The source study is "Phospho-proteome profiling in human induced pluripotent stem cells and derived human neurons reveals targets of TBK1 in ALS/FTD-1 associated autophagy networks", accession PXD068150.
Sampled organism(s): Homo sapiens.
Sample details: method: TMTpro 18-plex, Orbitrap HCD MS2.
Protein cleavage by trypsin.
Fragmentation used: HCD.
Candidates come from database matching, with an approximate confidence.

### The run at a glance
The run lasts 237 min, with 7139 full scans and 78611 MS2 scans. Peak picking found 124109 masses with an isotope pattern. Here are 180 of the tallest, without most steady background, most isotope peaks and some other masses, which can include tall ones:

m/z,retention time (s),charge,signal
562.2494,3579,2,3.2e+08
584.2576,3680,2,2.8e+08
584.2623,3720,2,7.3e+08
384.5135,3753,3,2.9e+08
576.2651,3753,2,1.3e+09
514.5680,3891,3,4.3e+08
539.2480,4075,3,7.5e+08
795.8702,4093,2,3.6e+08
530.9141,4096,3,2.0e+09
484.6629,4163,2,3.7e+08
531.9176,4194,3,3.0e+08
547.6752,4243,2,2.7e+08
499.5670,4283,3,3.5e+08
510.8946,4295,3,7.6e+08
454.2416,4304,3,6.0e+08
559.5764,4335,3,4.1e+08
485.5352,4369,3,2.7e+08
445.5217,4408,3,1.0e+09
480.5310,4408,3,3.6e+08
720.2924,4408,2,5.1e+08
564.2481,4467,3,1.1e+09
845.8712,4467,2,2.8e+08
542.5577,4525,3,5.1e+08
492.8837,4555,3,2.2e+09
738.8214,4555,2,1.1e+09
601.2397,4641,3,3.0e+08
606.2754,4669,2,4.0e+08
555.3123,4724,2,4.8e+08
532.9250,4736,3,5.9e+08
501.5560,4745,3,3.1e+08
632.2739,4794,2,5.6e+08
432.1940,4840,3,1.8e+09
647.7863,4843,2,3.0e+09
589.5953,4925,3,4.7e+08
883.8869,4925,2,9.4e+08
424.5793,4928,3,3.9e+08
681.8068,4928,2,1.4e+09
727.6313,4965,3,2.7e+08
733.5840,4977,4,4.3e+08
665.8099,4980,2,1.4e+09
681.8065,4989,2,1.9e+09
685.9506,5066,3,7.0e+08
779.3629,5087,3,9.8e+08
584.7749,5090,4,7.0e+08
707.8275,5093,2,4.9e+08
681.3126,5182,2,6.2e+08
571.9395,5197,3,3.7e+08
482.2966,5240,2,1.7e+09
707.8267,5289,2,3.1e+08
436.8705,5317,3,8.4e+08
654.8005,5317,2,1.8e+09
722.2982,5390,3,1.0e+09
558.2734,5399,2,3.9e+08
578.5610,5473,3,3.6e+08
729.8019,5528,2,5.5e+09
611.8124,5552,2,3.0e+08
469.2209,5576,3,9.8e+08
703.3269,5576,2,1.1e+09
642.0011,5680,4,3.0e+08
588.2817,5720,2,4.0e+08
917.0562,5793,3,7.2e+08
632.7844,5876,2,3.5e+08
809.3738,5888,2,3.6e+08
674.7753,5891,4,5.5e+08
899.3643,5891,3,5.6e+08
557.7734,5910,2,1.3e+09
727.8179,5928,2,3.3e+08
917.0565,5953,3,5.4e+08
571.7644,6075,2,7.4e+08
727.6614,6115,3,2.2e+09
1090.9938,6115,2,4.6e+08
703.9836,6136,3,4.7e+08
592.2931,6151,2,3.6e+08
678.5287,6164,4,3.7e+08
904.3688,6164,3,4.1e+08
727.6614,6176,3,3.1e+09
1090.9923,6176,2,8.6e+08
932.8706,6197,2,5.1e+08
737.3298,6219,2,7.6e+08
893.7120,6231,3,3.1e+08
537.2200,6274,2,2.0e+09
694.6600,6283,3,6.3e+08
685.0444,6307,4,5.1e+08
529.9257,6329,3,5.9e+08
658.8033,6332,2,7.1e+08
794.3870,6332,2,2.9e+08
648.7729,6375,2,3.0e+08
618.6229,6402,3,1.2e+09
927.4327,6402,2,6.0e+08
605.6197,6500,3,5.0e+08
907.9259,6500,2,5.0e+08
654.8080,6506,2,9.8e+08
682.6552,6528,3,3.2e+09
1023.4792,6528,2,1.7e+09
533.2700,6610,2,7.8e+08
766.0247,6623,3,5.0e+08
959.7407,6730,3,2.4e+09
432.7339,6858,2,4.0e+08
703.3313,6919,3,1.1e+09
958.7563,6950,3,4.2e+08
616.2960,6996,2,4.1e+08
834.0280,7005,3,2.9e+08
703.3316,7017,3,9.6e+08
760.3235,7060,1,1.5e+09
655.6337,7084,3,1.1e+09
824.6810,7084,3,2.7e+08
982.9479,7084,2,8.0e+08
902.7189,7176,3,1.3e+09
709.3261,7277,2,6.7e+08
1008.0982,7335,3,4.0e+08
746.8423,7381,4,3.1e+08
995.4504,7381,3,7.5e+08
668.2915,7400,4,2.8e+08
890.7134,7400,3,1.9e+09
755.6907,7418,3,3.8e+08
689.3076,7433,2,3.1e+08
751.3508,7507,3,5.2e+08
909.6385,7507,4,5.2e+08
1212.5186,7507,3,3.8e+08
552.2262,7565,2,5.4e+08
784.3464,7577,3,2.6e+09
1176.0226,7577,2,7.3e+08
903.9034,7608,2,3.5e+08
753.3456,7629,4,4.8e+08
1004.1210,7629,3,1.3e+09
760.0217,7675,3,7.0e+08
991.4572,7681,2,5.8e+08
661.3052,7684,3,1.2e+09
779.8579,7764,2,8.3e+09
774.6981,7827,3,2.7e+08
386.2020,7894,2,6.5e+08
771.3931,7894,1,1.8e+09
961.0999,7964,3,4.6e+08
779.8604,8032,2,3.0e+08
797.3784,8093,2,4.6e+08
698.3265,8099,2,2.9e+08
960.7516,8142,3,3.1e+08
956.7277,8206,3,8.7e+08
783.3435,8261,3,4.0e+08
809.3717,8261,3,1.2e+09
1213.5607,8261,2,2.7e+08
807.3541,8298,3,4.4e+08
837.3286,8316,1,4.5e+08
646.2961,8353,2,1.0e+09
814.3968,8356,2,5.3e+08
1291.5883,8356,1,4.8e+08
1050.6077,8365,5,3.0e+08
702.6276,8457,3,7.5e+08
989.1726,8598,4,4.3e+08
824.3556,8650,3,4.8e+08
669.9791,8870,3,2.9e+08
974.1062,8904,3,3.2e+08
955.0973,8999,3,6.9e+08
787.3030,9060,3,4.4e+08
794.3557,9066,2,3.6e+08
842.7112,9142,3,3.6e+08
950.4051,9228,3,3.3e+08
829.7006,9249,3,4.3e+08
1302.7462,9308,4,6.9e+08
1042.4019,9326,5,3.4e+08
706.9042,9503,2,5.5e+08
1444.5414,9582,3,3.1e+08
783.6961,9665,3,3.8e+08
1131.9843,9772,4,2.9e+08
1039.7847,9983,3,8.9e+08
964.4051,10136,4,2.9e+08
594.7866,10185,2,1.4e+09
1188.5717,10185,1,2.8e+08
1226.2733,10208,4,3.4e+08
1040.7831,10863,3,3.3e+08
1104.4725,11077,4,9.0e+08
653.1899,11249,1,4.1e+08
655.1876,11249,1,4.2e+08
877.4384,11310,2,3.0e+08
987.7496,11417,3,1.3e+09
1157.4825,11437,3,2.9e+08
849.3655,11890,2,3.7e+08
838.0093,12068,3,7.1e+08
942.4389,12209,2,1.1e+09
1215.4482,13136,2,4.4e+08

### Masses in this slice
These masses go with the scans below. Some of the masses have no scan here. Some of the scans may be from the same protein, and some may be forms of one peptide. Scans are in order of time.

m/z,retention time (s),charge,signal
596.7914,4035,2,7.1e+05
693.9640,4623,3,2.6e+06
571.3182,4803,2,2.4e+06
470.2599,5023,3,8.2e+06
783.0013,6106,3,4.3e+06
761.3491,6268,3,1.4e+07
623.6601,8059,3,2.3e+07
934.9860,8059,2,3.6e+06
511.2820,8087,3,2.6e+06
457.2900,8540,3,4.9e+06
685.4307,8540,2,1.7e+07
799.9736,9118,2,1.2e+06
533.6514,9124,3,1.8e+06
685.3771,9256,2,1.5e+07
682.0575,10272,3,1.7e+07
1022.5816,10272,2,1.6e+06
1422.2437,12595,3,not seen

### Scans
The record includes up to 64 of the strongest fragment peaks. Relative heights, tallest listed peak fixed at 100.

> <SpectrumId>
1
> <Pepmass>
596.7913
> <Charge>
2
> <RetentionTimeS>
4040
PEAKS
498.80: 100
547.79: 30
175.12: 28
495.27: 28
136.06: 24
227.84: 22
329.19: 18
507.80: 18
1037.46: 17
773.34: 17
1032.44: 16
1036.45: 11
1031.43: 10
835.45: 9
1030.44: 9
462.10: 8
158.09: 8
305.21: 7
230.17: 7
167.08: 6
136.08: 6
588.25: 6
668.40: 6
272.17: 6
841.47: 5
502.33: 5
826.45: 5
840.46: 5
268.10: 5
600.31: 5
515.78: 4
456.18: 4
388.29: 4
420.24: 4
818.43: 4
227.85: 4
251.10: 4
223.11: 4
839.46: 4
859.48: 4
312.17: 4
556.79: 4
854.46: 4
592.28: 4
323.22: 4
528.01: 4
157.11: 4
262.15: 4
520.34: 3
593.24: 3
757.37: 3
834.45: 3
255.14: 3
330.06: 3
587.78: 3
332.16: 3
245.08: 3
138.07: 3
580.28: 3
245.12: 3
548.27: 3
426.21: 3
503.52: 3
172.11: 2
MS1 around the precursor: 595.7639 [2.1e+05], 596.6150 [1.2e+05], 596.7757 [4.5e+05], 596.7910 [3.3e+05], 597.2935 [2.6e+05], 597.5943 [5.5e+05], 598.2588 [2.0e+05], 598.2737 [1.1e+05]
What each peak is:
175.12: y1+
773.34: y7+
158.09: y1-NH3+
305.21: intact tag
136.08: Y immonium
420.24: b1+
157.11: y1-H2O+
262.15: y2+
757.37: b4+
587.78: precursor-H2O++
332.16: y3-NH3+
245.12: y2-NH3+
ID: (+304.21)-DSYSSSSR (very likely)

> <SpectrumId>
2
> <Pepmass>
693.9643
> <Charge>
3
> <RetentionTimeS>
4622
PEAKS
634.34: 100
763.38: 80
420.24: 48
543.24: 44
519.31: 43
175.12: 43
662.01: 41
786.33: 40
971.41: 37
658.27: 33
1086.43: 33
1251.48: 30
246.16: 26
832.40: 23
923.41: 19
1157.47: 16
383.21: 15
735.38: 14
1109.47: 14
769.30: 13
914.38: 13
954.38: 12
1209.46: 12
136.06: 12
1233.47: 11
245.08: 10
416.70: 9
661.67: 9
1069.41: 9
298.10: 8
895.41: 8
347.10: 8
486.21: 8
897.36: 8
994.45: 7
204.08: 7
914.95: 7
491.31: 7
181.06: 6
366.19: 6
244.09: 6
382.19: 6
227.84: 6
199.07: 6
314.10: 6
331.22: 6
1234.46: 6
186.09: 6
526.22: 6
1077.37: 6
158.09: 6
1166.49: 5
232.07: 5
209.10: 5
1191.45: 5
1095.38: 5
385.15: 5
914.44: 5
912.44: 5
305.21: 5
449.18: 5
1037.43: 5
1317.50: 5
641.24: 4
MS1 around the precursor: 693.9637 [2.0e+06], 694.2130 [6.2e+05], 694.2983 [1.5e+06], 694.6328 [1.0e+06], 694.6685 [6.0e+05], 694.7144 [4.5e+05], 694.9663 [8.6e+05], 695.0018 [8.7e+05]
What each peak is:
634.34: b3+
763.38: b4+
420.24: b1+
543.24: y4+
519.31: b2+
175.12: y1+
786.33: y6+
971.41: y8+
658.27: y5+
1086.43: y9+
246.16: y2+
923.41: b5+
1157.47: y10+
383.21: y3+
735.38: a4+
1109.47: b7+
769.30: y6-NH3+
914.38: y7+
954.38: y8-NH3+
245.08: int(DE)
1069.41: y9-NH3+
298.10: int(C(+57.02)H)
895.41: a5+
347.10: int(C(+57.02)AD)
486.21: y8++
897.36: y7-NH3+
994.45: b6+
204.08: int(C(+57.02)A-CO)
491.31: a2+
366.19: y3-NH3+
244.09: int(QD)
186.09: int(GQ)
526.22: y4-NH3+
158.09: y1-NH3+
1166.49: b8+
232.07: int(C(+57.02)A)
209.10: int(HA)
385.15: y6-NH3++
305.21: intact tag
449.18: y7-NH3++
1317.50: y11+
641.24: y5-NH3+
ID: (+304.21)-DVDEC(+57.02)ADGQQDC(+57.02)HAR (near certain)

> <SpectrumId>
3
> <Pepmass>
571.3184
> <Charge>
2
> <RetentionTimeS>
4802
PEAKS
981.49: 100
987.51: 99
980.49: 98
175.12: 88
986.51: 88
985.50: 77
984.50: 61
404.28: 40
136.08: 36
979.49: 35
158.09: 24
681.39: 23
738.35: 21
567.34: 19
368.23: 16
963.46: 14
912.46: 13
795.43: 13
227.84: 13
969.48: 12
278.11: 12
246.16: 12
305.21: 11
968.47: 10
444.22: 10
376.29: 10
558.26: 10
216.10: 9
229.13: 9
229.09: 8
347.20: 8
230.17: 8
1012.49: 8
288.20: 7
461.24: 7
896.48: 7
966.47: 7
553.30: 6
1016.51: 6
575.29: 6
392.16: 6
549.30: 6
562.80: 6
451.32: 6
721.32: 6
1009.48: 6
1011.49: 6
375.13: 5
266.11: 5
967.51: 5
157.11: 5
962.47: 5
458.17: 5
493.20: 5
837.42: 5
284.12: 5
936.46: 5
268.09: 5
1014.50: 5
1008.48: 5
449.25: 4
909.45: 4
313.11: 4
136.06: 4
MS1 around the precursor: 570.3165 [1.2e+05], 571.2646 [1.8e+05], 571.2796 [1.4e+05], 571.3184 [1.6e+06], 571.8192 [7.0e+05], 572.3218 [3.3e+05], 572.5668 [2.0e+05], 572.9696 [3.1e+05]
What each peak is:
175.12: y1+
404.28: b1+
136.08: Y immonium
158.09: y1-NH3+
681.39: b3+
738.35: y6+
567.34: b2+
795.43: b4+
246.16: y2+
305.21: intact tag
444.22: y4-NH3+
376.29: a1+
558.26: y5-NH3+
229.13: y2-NH3+
347.20: y3+
461.24: y4+
896.48: b5+
575.29: y5+
392.16: int(YNN)
562.80: precursor-NH3++
721.32: y6-NH3+
967.51: b6+
157.11: y1-H2O+
493.20: int(YNNT)
ID: (+304.21)-VYNNTAR (near certain)

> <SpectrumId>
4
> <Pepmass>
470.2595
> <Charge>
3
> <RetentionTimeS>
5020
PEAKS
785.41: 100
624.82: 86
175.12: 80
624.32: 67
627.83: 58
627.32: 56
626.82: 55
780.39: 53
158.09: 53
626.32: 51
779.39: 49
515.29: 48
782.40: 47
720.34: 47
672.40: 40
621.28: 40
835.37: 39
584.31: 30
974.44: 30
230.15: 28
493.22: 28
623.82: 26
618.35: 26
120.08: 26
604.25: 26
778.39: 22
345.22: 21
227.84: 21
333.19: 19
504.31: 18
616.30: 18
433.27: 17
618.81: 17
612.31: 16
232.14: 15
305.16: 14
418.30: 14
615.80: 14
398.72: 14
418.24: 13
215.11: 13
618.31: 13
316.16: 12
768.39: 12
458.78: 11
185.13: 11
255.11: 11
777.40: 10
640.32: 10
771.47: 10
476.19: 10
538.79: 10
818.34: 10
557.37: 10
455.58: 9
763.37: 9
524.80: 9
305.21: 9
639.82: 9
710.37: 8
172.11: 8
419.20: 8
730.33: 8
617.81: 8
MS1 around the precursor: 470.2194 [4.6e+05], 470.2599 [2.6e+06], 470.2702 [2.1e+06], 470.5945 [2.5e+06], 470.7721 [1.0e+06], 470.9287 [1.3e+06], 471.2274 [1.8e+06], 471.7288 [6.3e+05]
What each peak is:
175.12: y1+
158.09: y1-NH3+
720.34: y6+
672.40: b3-NH3+
621.28: y5+
835.37: y7+
974.44: y8-NH3+
493.22: y4+
604.25: y5-NH3+
345.22: b3++
333.19: y3+
232.14: y2+
418.30: b1+
215.11: y2-NH3+
316.16: y3-NH3+
458.78: b5++
771.47: b4-NH3+
476.19: y4-NH3+
538.79: b6++
818.34: y7-NH3+
557.37: b2-NH3+
305.21: intact tag
ID: (+304.21)-IRDVQC(+57.02)TGR (near certain)

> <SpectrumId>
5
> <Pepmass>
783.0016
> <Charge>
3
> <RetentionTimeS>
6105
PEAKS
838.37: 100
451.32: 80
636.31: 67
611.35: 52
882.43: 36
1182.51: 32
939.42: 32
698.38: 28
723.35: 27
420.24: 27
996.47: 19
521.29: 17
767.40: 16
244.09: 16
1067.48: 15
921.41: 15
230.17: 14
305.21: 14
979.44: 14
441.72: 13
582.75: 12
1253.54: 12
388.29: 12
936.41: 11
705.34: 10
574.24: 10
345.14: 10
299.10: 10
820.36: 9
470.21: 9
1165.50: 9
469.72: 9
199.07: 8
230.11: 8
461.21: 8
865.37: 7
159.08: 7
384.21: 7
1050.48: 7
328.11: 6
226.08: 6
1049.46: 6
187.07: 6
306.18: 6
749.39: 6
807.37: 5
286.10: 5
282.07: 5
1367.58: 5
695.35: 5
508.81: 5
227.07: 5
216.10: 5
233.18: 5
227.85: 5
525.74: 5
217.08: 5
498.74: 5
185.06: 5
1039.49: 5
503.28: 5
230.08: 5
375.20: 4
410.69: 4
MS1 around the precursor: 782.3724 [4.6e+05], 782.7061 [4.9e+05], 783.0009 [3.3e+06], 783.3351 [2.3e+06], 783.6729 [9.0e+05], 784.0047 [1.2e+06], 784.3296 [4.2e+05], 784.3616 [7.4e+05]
What each peak is:
838.37: b5+
451.32: y1+
636.31: b3+
611.35: y2+
882.43: y5-H3PO4+
1182.51: b8+
939.42: b6+
698.38: y3+
723.35: b4+
420.24: b1+
996.47: y6-H3PO4+
521.29: b2+
767.40: y4-H3PO4+
244.09: int(QD)
1067.48: b7+
921.41: b6-H2O+
305.21: intact tag
441.72: y5-H3PO4++
1253.54: b9+
705.34: b4-H2O+
574.24: y7-H2O++
345.14: int(DTQ)
820.36: b5-H2O+
199.07: int(TD-H2O)
230.11: int(TQ)
865.37: y4+
159.08: int(DA-CO)
384.21: y4-H3PO4++
1049.46: b7-H2O+
187.07: int(DA)
306.18: y2++
1367.58: b10+
695.35: a4+
216.10: int(QD-CO)
217.08: int(TD)
498.74: y6-H3PO4++
1039.49: a7+
503.28: b2-H2O+
230.08: int(ND)
ID: (+304.21)-DTDSDTQDANDS(+79.97)SC(+57.02)K(+304.21) (very likely)

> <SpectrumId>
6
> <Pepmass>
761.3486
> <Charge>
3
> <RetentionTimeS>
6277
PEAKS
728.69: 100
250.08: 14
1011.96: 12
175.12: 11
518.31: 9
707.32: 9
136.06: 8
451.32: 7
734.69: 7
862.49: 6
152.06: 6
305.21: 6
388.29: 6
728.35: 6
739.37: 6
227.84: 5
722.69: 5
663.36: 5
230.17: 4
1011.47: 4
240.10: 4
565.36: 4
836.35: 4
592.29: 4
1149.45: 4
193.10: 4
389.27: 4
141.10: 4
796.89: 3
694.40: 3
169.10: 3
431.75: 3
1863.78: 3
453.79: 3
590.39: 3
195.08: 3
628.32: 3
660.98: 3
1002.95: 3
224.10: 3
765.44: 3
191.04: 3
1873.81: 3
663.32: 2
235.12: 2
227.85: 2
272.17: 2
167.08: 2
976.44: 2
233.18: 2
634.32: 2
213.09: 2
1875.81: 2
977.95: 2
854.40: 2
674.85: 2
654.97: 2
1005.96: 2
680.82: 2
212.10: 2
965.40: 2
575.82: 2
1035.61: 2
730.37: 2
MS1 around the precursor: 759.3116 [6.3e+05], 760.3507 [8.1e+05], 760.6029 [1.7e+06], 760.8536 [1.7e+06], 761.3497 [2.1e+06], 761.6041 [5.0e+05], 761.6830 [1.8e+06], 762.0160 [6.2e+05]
What each peak is: none
ID: unassigned

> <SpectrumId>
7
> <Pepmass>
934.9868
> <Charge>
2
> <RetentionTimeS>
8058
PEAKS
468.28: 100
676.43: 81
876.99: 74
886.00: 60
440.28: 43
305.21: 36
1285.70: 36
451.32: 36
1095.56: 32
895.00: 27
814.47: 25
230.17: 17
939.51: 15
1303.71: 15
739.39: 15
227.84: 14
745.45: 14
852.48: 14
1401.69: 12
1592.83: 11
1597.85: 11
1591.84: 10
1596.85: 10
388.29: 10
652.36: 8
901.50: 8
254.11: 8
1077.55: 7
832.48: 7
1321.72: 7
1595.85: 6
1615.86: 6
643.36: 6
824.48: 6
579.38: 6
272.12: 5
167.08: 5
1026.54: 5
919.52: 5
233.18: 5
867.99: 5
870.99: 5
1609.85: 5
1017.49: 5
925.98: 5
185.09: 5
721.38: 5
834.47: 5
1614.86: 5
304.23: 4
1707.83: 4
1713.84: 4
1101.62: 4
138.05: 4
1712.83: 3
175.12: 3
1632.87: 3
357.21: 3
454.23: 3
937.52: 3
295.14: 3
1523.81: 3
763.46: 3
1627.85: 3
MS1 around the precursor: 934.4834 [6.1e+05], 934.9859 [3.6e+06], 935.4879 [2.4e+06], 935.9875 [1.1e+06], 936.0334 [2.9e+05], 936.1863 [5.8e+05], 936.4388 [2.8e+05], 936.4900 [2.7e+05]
What each peak is:
468.28: b1+
676.43: y3+
886.00: precursor-H3PO4++
440.28: a1+
305.21: intact tag
451.32: y1+
1095.56: b8-H3PO4+
939.51: b6+
1303.71: y10-H3PO4+
739.39: b4+
745.45: y4-H3PO4+
852.48: b5+
1401.69: y10+
652.36: b3+
254.11: int(PSS-H2O)
832.48: y5-H3PO4+
824.48: a5+
579.38: y2+
272.12: int(PSS)
167.08: int(PS-H2O)
1026.54: b7+
919.52: y6-H3PO4+
1017.49: y6+
925.98: precursor-H2O++
185.09: int(PS)
721.38: b4-H2O+
834.47: b5-H2O+
ID: (+304.21)-YPSSISSS(+79.97)PQK(+304.21) (very likely)

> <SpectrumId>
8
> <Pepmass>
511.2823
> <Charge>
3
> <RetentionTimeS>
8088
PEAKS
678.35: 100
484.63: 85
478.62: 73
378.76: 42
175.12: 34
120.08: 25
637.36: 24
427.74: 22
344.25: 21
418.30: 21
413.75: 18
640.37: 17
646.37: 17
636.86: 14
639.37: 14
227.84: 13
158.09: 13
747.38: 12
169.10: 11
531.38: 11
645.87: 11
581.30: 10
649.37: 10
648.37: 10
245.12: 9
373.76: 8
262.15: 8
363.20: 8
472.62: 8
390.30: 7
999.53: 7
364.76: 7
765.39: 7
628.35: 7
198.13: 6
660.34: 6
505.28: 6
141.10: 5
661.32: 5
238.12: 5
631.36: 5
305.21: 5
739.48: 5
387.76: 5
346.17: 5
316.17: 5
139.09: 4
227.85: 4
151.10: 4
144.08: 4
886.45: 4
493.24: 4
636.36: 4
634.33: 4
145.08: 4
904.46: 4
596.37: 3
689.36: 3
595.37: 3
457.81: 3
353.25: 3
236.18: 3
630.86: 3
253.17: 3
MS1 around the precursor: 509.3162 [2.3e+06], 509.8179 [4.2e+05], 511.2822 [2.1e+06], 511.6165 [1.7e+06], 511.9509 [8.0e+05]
What each peak is:
678.35: y6+
478.62: precursor-H3PO4+++
378.76: b4-H3PO4++
175.12: y1+
120.08: F immonium
427.74: b4++
344.25: b3++
418.30: b1+
158.09: y1-NH3+
747.38: y7-H3PO4+
169.10: int(PA)
531.38: b2+
581.30: y5+
245.12: y2-NH3+
262.15: y2+
363.20: y3+
390.30: a1+
660.34: y6-H2O+
505.28: precursor-H2O+++
141.10: int(PA-CO)
661.32: y6-NH3+
305.21: intact tag
346.17: y3-NH3+
316.17: int(PAF)
493.24: y4-NH3+
ID: (+304.21)-ILRS(+79.97)PAFTSR (near certain)

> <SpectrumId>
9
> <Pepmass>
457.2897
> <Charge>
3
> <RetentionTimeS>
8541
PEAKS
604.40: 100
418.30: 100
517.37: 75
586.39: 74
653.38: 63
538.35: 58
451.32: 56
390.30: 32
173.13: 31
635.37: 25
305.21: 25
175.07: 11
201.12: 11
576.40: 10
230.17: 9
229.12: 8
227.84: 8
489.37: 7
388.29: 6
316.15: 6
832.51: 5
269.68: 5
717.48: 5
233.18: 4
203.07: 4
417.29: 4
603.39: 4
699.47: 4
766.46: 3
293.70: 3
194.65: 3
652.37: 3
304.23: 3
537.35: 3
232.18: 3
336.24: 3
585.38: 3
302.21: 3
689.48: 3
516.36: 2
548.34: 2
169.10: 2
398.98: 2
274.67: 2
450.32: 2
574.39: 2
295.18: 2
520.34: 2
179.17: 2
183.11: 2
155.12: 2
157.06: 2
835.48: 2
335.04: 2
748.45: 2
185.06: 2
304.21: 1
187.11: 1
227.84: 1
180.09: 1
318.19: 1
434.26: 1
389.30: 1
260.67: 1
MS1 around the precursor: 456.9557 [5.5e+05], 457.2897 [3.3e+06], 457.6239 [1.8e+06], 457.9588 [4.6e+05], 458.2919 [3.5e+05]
What each peak is:
604.40: b3+
418.30: b1+
517.37: b2+
586.39: b3-H2O+
653.38: y3+
538.35: y2+
451.32: y1+
390.30: a1+
173.13: int(SI-CO)
635.37: y3-H2O+
305.21: intact tag
175.07: int(DS-CO)
201.12: int(SI)
576.40: a3+
229.12: int(ID)
489.37: a2+
316.15: int(SID)
832.51: b5+
269.68: y2++
717.48: b4+
203.07: int(DS)
699.47: b4-H2O+
766.46: y4+
689.48: a4+
169.10: int(VS-H2O)
520.34: y2-H2O+
183.11: int(SI-H2O)
835.48: y5-H2O+
748.45: y4-H2O+
185.06: int(DS-H2O)
187.11: int(VS)
318.19: y3-H2O++
260.67: y2-H2O++
ID: (+304.21)-LVSIDSK(+304.21) (near certain)

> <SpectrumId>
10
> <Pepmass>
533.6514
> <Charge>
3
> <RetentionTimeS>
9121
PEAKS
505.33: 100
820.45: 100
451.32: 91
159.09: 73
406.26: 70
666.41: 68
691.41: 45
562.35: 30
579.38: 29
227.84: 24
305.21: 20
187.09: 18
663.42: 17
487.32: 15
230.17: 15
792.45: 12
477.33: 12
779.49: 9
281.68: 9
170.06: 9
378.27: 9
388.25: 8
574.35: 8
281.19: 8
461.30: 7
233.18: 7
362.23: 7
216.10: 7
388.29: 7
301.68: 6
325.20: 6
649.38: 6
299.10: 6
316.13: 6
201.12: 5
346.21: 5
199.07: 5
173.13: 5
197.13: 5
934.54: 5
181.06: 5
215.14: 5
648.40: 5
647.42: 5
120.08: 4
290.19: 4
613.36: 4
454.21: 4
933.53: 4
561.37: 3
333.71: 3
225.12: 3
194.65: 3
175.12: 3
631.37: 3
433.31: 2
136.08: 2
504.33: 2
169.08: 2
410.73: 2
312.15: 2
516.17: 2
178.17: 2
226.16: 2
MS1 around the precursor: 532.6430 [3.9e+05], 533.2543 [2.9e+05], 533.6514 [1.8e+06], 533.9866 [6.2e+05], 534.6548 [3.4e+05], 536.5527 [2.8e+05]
What each peak is:
505.33: b2+
820.45: b4+
451.32: y1+
159.09: W immonium
406.26: b1+
666.41: y3+
691.41: b3+
562.35: y2-NH3+
579.38: y2+
305.21: intact tag
663.42: a3+
487.32: b2-H2O+
792.45: a4+
477.33: a2+
779.49: y4+
281.68: y2-NH3++
378.27: a1+
216.10: int(SQ)
325.20: y3-NH3++
649.38: y3-NH3+
316.13: int(WE)
201.12: int(IS)
173.13: int(IS-CO)
648.40: y3-H2O+
290.19: y2++
933.53: b5+
561.37: y2-H2O+
333.71: y3++
433.31: y1-H2O+
226.16: y1++
ID: (+304.21)-TVWEISQK(+304.21) (near certain)

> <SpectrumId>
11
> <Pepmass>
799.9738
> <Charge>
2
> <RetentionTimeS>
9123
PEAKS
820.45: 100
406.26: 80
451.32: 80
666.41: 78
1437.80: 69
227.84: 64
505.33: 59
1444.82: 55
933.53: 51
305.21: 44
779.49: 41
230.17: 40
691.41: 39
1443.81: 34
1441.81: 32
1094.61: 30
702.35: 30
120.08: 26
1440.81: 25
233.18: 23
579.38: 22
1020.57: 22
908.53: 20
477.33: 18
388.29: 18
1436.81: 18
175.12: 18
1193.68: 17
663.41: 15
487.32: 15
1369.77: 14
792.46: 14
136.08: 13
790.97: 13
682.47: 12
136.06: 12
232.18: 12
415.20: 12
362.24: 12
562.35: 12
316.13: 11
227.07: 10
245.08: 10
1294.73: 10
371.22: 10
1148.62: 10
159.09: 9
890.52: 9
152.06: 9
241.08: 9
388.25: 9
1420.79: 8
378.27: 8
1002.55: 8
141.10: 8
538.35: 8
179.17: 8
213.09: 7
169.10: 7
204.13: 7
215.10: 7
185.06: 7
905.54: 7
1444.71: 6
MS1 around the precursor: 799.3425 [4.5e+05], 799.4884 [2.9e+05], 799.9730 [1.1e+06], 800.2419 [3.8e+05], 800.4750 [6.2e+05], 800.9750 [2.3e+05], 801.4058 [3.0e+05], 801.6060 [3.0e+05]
Same neutral mass as scan 10, at another charge and at about the same time. Shared peaks include scan 10's b2+, b3+, b4+, b5+, y1+, y2+, y3+ and y4+.
What each peak is:
820.45: b4+
406.26: b1+
451.32: y1+
666.41: y3+
505.33: b2+
933.53: b5+
305.21: intact tag
779.49: y4+
691.41: b3+
1094.61: y6+
579.38: y2+
1020.57: b6+
908.53: y5+
477.33: a2+
1193.68: y7+
663.41: a3+
487.32: b2-H2O+
792.46: a4+
790.97: precursor-H2O++
415.20: int(VWE)
562.35: y2-NH3+
316.13: int(WE)
1148.62: b7+
159.09: W immonium
890.52: y5-H2O+
378.27: a1+
1002.55: b6-H2O+
905.54: a5+
ID: (+304.21)-TVWEISQK(+304.21) (near certain)

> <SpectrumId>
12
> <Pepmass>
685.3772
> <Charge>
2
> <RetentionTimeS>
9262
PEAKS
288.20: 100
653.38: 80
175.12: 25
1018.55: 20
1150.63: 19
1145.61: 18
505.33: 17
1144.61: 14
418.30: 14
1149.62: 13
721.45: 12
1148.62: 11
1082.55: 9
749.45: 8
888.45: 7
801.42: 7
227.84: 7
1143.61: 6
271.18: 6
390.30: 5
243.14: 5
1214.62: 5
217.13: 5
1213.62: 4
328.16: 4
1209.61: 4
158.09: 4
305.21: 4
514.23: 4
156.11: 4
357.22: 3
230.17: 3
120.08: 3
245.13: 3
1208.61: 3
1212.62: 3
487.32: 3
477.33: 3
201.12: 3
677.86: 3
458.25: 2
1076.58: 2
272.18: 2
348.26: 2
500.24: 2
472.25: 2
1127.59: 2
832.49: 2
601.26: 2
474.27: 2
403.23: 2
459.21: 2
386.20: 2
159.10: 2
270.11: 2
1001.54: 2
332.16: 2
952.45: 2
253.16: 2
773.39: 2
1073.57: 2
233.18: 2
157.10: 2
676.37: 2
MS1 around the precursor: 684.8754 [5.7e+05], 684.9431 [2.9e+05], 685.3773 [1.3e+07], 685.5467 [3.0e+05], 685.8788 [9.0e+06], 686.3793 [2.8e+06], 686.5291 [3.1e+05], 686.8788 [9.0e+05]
What each peak is:
288.20: y2+
653.38: precursor-CH4SO++
175.12: y1+
1018.55: b7-CH4SO+
505.33: b2+
418.30: b1+
721.45: a4+
1082.55: b7+
749.45: b4+
888.45: y8-CH4SO+
801.42: y7-CH4SO+
271.18: y2-NH3+
390.30: a1+
158.09: y1-NH3+
305.21: intact tag
120.08: F immonium
487.32: b2-H2O+
477.33: a2+
832.49: b5-CH4SO+
474.27: y4+
403.23: y3+
386.20: y3-NH3+
332.16: int(SPF)
952.45: y8+
676.37: precursor-H2O++
ID: (+304.21)-LSPFM(+15.99)ADIR (near certain)

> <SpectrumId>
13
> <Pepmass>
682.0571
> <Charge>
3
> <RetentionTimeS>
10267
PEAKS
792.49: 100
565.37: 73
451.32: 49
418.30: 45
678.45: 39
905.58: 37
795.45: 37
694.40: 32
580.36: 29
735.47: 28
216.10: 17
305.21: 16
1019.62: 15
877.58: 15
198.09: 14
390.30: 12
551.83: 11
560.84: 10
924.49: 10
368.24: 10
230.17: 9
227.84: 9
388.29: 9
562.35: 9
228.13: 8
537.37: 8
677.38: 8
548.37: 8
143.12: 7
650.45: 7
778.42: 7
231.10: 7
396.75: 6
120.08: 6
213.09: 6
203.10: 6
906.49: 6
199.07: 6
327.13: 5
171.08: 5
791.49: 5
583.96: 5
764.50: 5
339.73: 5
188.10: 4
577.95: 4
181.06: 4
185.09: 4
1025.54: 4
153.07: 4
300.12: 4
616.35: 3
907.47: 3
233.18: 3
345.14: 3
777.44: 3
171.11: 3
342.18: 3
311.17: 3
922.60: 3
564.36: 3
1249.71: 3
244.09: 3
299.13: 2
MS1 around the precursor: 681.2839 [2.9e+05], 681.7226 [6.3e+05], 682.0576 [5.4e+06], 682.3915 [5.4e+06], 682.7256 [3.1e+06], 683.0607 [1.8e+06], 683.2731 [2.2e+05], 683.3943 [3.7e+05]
What each peak is:
792.49: b5+
565.37: b2+
451.32: y1+
418.30: b1+
678.45: b3+
905.58: b6+
795.45: y4+
694.40: y3+
580.36: y2+
735.47: b4+
216.10: int(NT)
305.21: intact tag
1019.62: b7+
877.58: a6+
198.09: int(NT-H2O)
390.30: a1+
924.49: y5+
562.35: y2-H2O+
228.13: int(LN)
537.37: a2+
677.38: y3-NH3+
143.12: int(IG-CO)
650.45: a3+
778.42: y4-NH3+
231.10: int(TE)
120.08: F immonium
213.09: int(TE-H2O)
203.10: int(TE-CO)
906.49: y5-H2O+
327.13: int(NTE-H2O)
764.50: a5+
188.10: int(NT-CO)
1025.54: y6+
907.47: y5-NH3+
345.14: int(NTE)
777.44: y4-H2O+
171.11: int(IG)
342.18: int(GGLN)
1249.71: b9+
244.09: int(NE)
ID: (+304.21)-LFIGGLNTETNEK(+304.21) (near certain)

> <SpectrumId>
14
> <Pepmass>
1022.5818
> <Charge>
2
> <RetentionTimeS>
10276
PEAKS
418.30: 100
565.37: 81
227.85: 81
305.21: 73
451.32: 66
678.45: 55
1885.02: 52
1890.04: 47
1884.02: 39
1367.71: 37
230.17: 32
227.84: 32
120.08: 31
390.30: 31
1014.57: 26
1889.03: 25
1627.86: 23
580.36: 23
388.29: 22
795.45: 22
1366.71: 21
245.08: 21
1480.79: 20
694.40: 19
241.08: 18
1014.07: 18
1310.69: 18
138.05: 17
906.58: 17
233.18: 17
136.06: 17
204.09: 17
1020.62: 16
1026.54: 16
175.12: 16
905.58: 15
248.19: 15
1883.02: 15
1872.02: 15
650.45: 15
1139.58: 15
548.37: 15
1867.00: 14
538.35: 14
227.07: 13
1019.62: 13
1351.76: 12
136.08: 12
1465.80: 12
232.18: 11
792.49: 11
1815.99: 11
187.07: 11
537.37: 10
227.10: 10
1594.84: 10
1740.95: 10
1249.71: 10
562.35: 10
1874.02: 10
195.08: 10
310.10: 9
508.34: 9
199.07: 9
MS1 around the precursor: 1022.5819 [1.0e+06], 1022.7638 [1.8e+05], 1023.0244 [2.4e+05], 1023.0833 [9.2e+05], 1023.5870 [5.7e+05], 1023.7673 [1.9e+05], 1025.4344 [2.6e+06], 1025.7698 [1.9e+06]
Same neutral mass as scan 13, at another charge and at about the same time. Recurring here: that scan's b5+, b6+, b7+, b9+, y1+, y2+, y3+ and y4+.
What each peak is:
418.30: b1+
565.37: b2+
305.21: intact tag
451.32: y1+
678.45: b3+
120.08: F immonium
390.30: a1+
1014.57: precursor-NH3++ iso1
580.36: y2+
795.45: y4+
1366.71: y10+
694.40: y3+
1014.07: precursor-NH3++
906.58: b6+ iso1
1020.62: b7+ iso1
905.58: b6+
650.45: a3+
1139.58: y7+
1019.62: b7+
792.49: b5+
537.37: a2+
1249.71: b9+
562.35: y2-H2O+
ID: (+304.21)-LFIGGLNTETNEK(+304.21) (near certain)

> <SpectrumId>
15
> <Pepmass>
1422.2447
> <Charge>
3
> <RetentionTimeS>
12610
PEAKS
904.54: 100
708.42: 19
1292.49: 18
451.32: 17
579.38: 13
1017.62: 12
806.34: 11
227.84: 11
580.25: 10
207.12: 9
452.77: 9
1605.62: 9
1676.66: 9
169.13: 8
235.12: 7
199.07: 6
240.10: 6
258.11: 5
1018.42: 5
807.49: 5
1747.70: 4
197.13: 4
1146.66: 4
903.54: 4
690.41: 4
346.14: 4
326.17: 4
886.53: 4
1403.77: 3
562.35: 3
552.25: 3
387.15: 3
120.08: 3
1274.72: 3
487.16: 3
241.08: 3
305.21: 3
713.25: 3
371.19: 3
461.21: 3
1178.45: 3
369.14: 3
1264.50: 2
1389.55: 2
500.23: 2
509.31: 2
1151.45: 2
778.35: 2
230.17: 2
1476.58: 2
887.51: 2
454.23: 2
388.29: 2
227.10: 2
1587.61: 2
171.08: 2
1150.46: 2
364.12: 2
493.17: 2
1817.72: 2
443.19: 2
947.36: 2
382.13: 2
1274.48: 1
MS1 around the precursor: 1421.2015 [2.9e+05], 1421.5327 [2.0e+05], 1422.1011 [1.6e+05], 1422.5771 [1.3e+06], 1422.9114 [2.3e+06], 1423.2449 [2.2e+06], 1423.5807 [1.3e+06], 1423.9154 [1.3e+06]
What each peak is: none
ID: unknown

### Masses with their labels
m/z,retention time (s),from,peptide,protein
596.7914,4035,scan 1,(+304.21)-DSYSSSSR,RBMX (or a close relative)
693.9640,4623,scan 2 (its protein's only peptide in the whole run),(+304.21)-DVDEC(+57.02)ADGQQDC(+57.02)HAR,FBN3 (rests on one peptide)
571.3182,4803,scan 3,(+304.21)-VYNNTAR,RRM1
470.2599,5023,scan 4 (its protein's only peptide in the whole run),(+304.21)-IRDVQC(+57.02)TGR,PFAS (rests on one peptide)
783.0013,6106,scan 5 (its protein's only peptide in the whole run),(+304.21)-DTDSDTQDANDS(+79.97)SC(+57.02)K(+304.21),DLGAP4 (rests on one peptide)
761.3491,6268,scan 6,not assigned,-
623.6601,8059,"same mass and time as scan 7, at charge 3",(+304.21)-YPSSISSS(+79.97)PQK(+304.21),UBAP2L
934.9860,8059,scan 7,(+304.21)-YPSSISSS(+79.97)PQK(+304.21),UBAP2L
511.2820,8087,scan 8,(+304.21)-ILRS(+79.97)PAFTSR,HUWE1
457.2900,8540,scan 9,(+304.21)-LVSIDSK(+304.21),FLNA (or a close relative)
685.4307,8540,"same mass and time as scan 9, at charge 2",(+304.21)-LVSIDSK(+304.21),FLNA (or a close relative)
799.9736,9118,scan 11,(+304.21)-TVWEISQK(+304.21),RRM1
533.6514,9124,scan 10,(+304.21)-TVWEISQK(+304.21),RRM1
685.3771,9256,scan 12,(+304.21)-LSPFM(+15.99)ADIR,FLNA
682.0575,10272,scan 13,(+304.21)-LFIGGLNTETNEK(+304.21),RBMX (or a close relative)
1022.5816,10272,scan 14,(+304.21)-LFIGGLNTETNEK(+304.21),RBMX (or a close relative)
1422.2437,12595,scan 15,not assigned,-

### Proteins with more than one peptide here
- Scans 1, 13 and 14: 2 peptides of RNA-binding motif protein, X chromosome (RBMX, P38159). These scans cover residues 10-22 and 362-369 of its 391 residues. Each could also come from a close relative.
- Scans 3, 10 and 11: 2 peptides of Ribonucleoside-diphosphate reductase large subunit (RRM1, P23921). These scans cover residues 278-284 and 682-689 of its 792 residues.
- Scans 9 and 12: 2 peptides of Filamin-A (FLNA, P21333). These scans cover residues 121-127 and 656-664 of its 2647 residues. 1 of the peptides could also come from a close relative.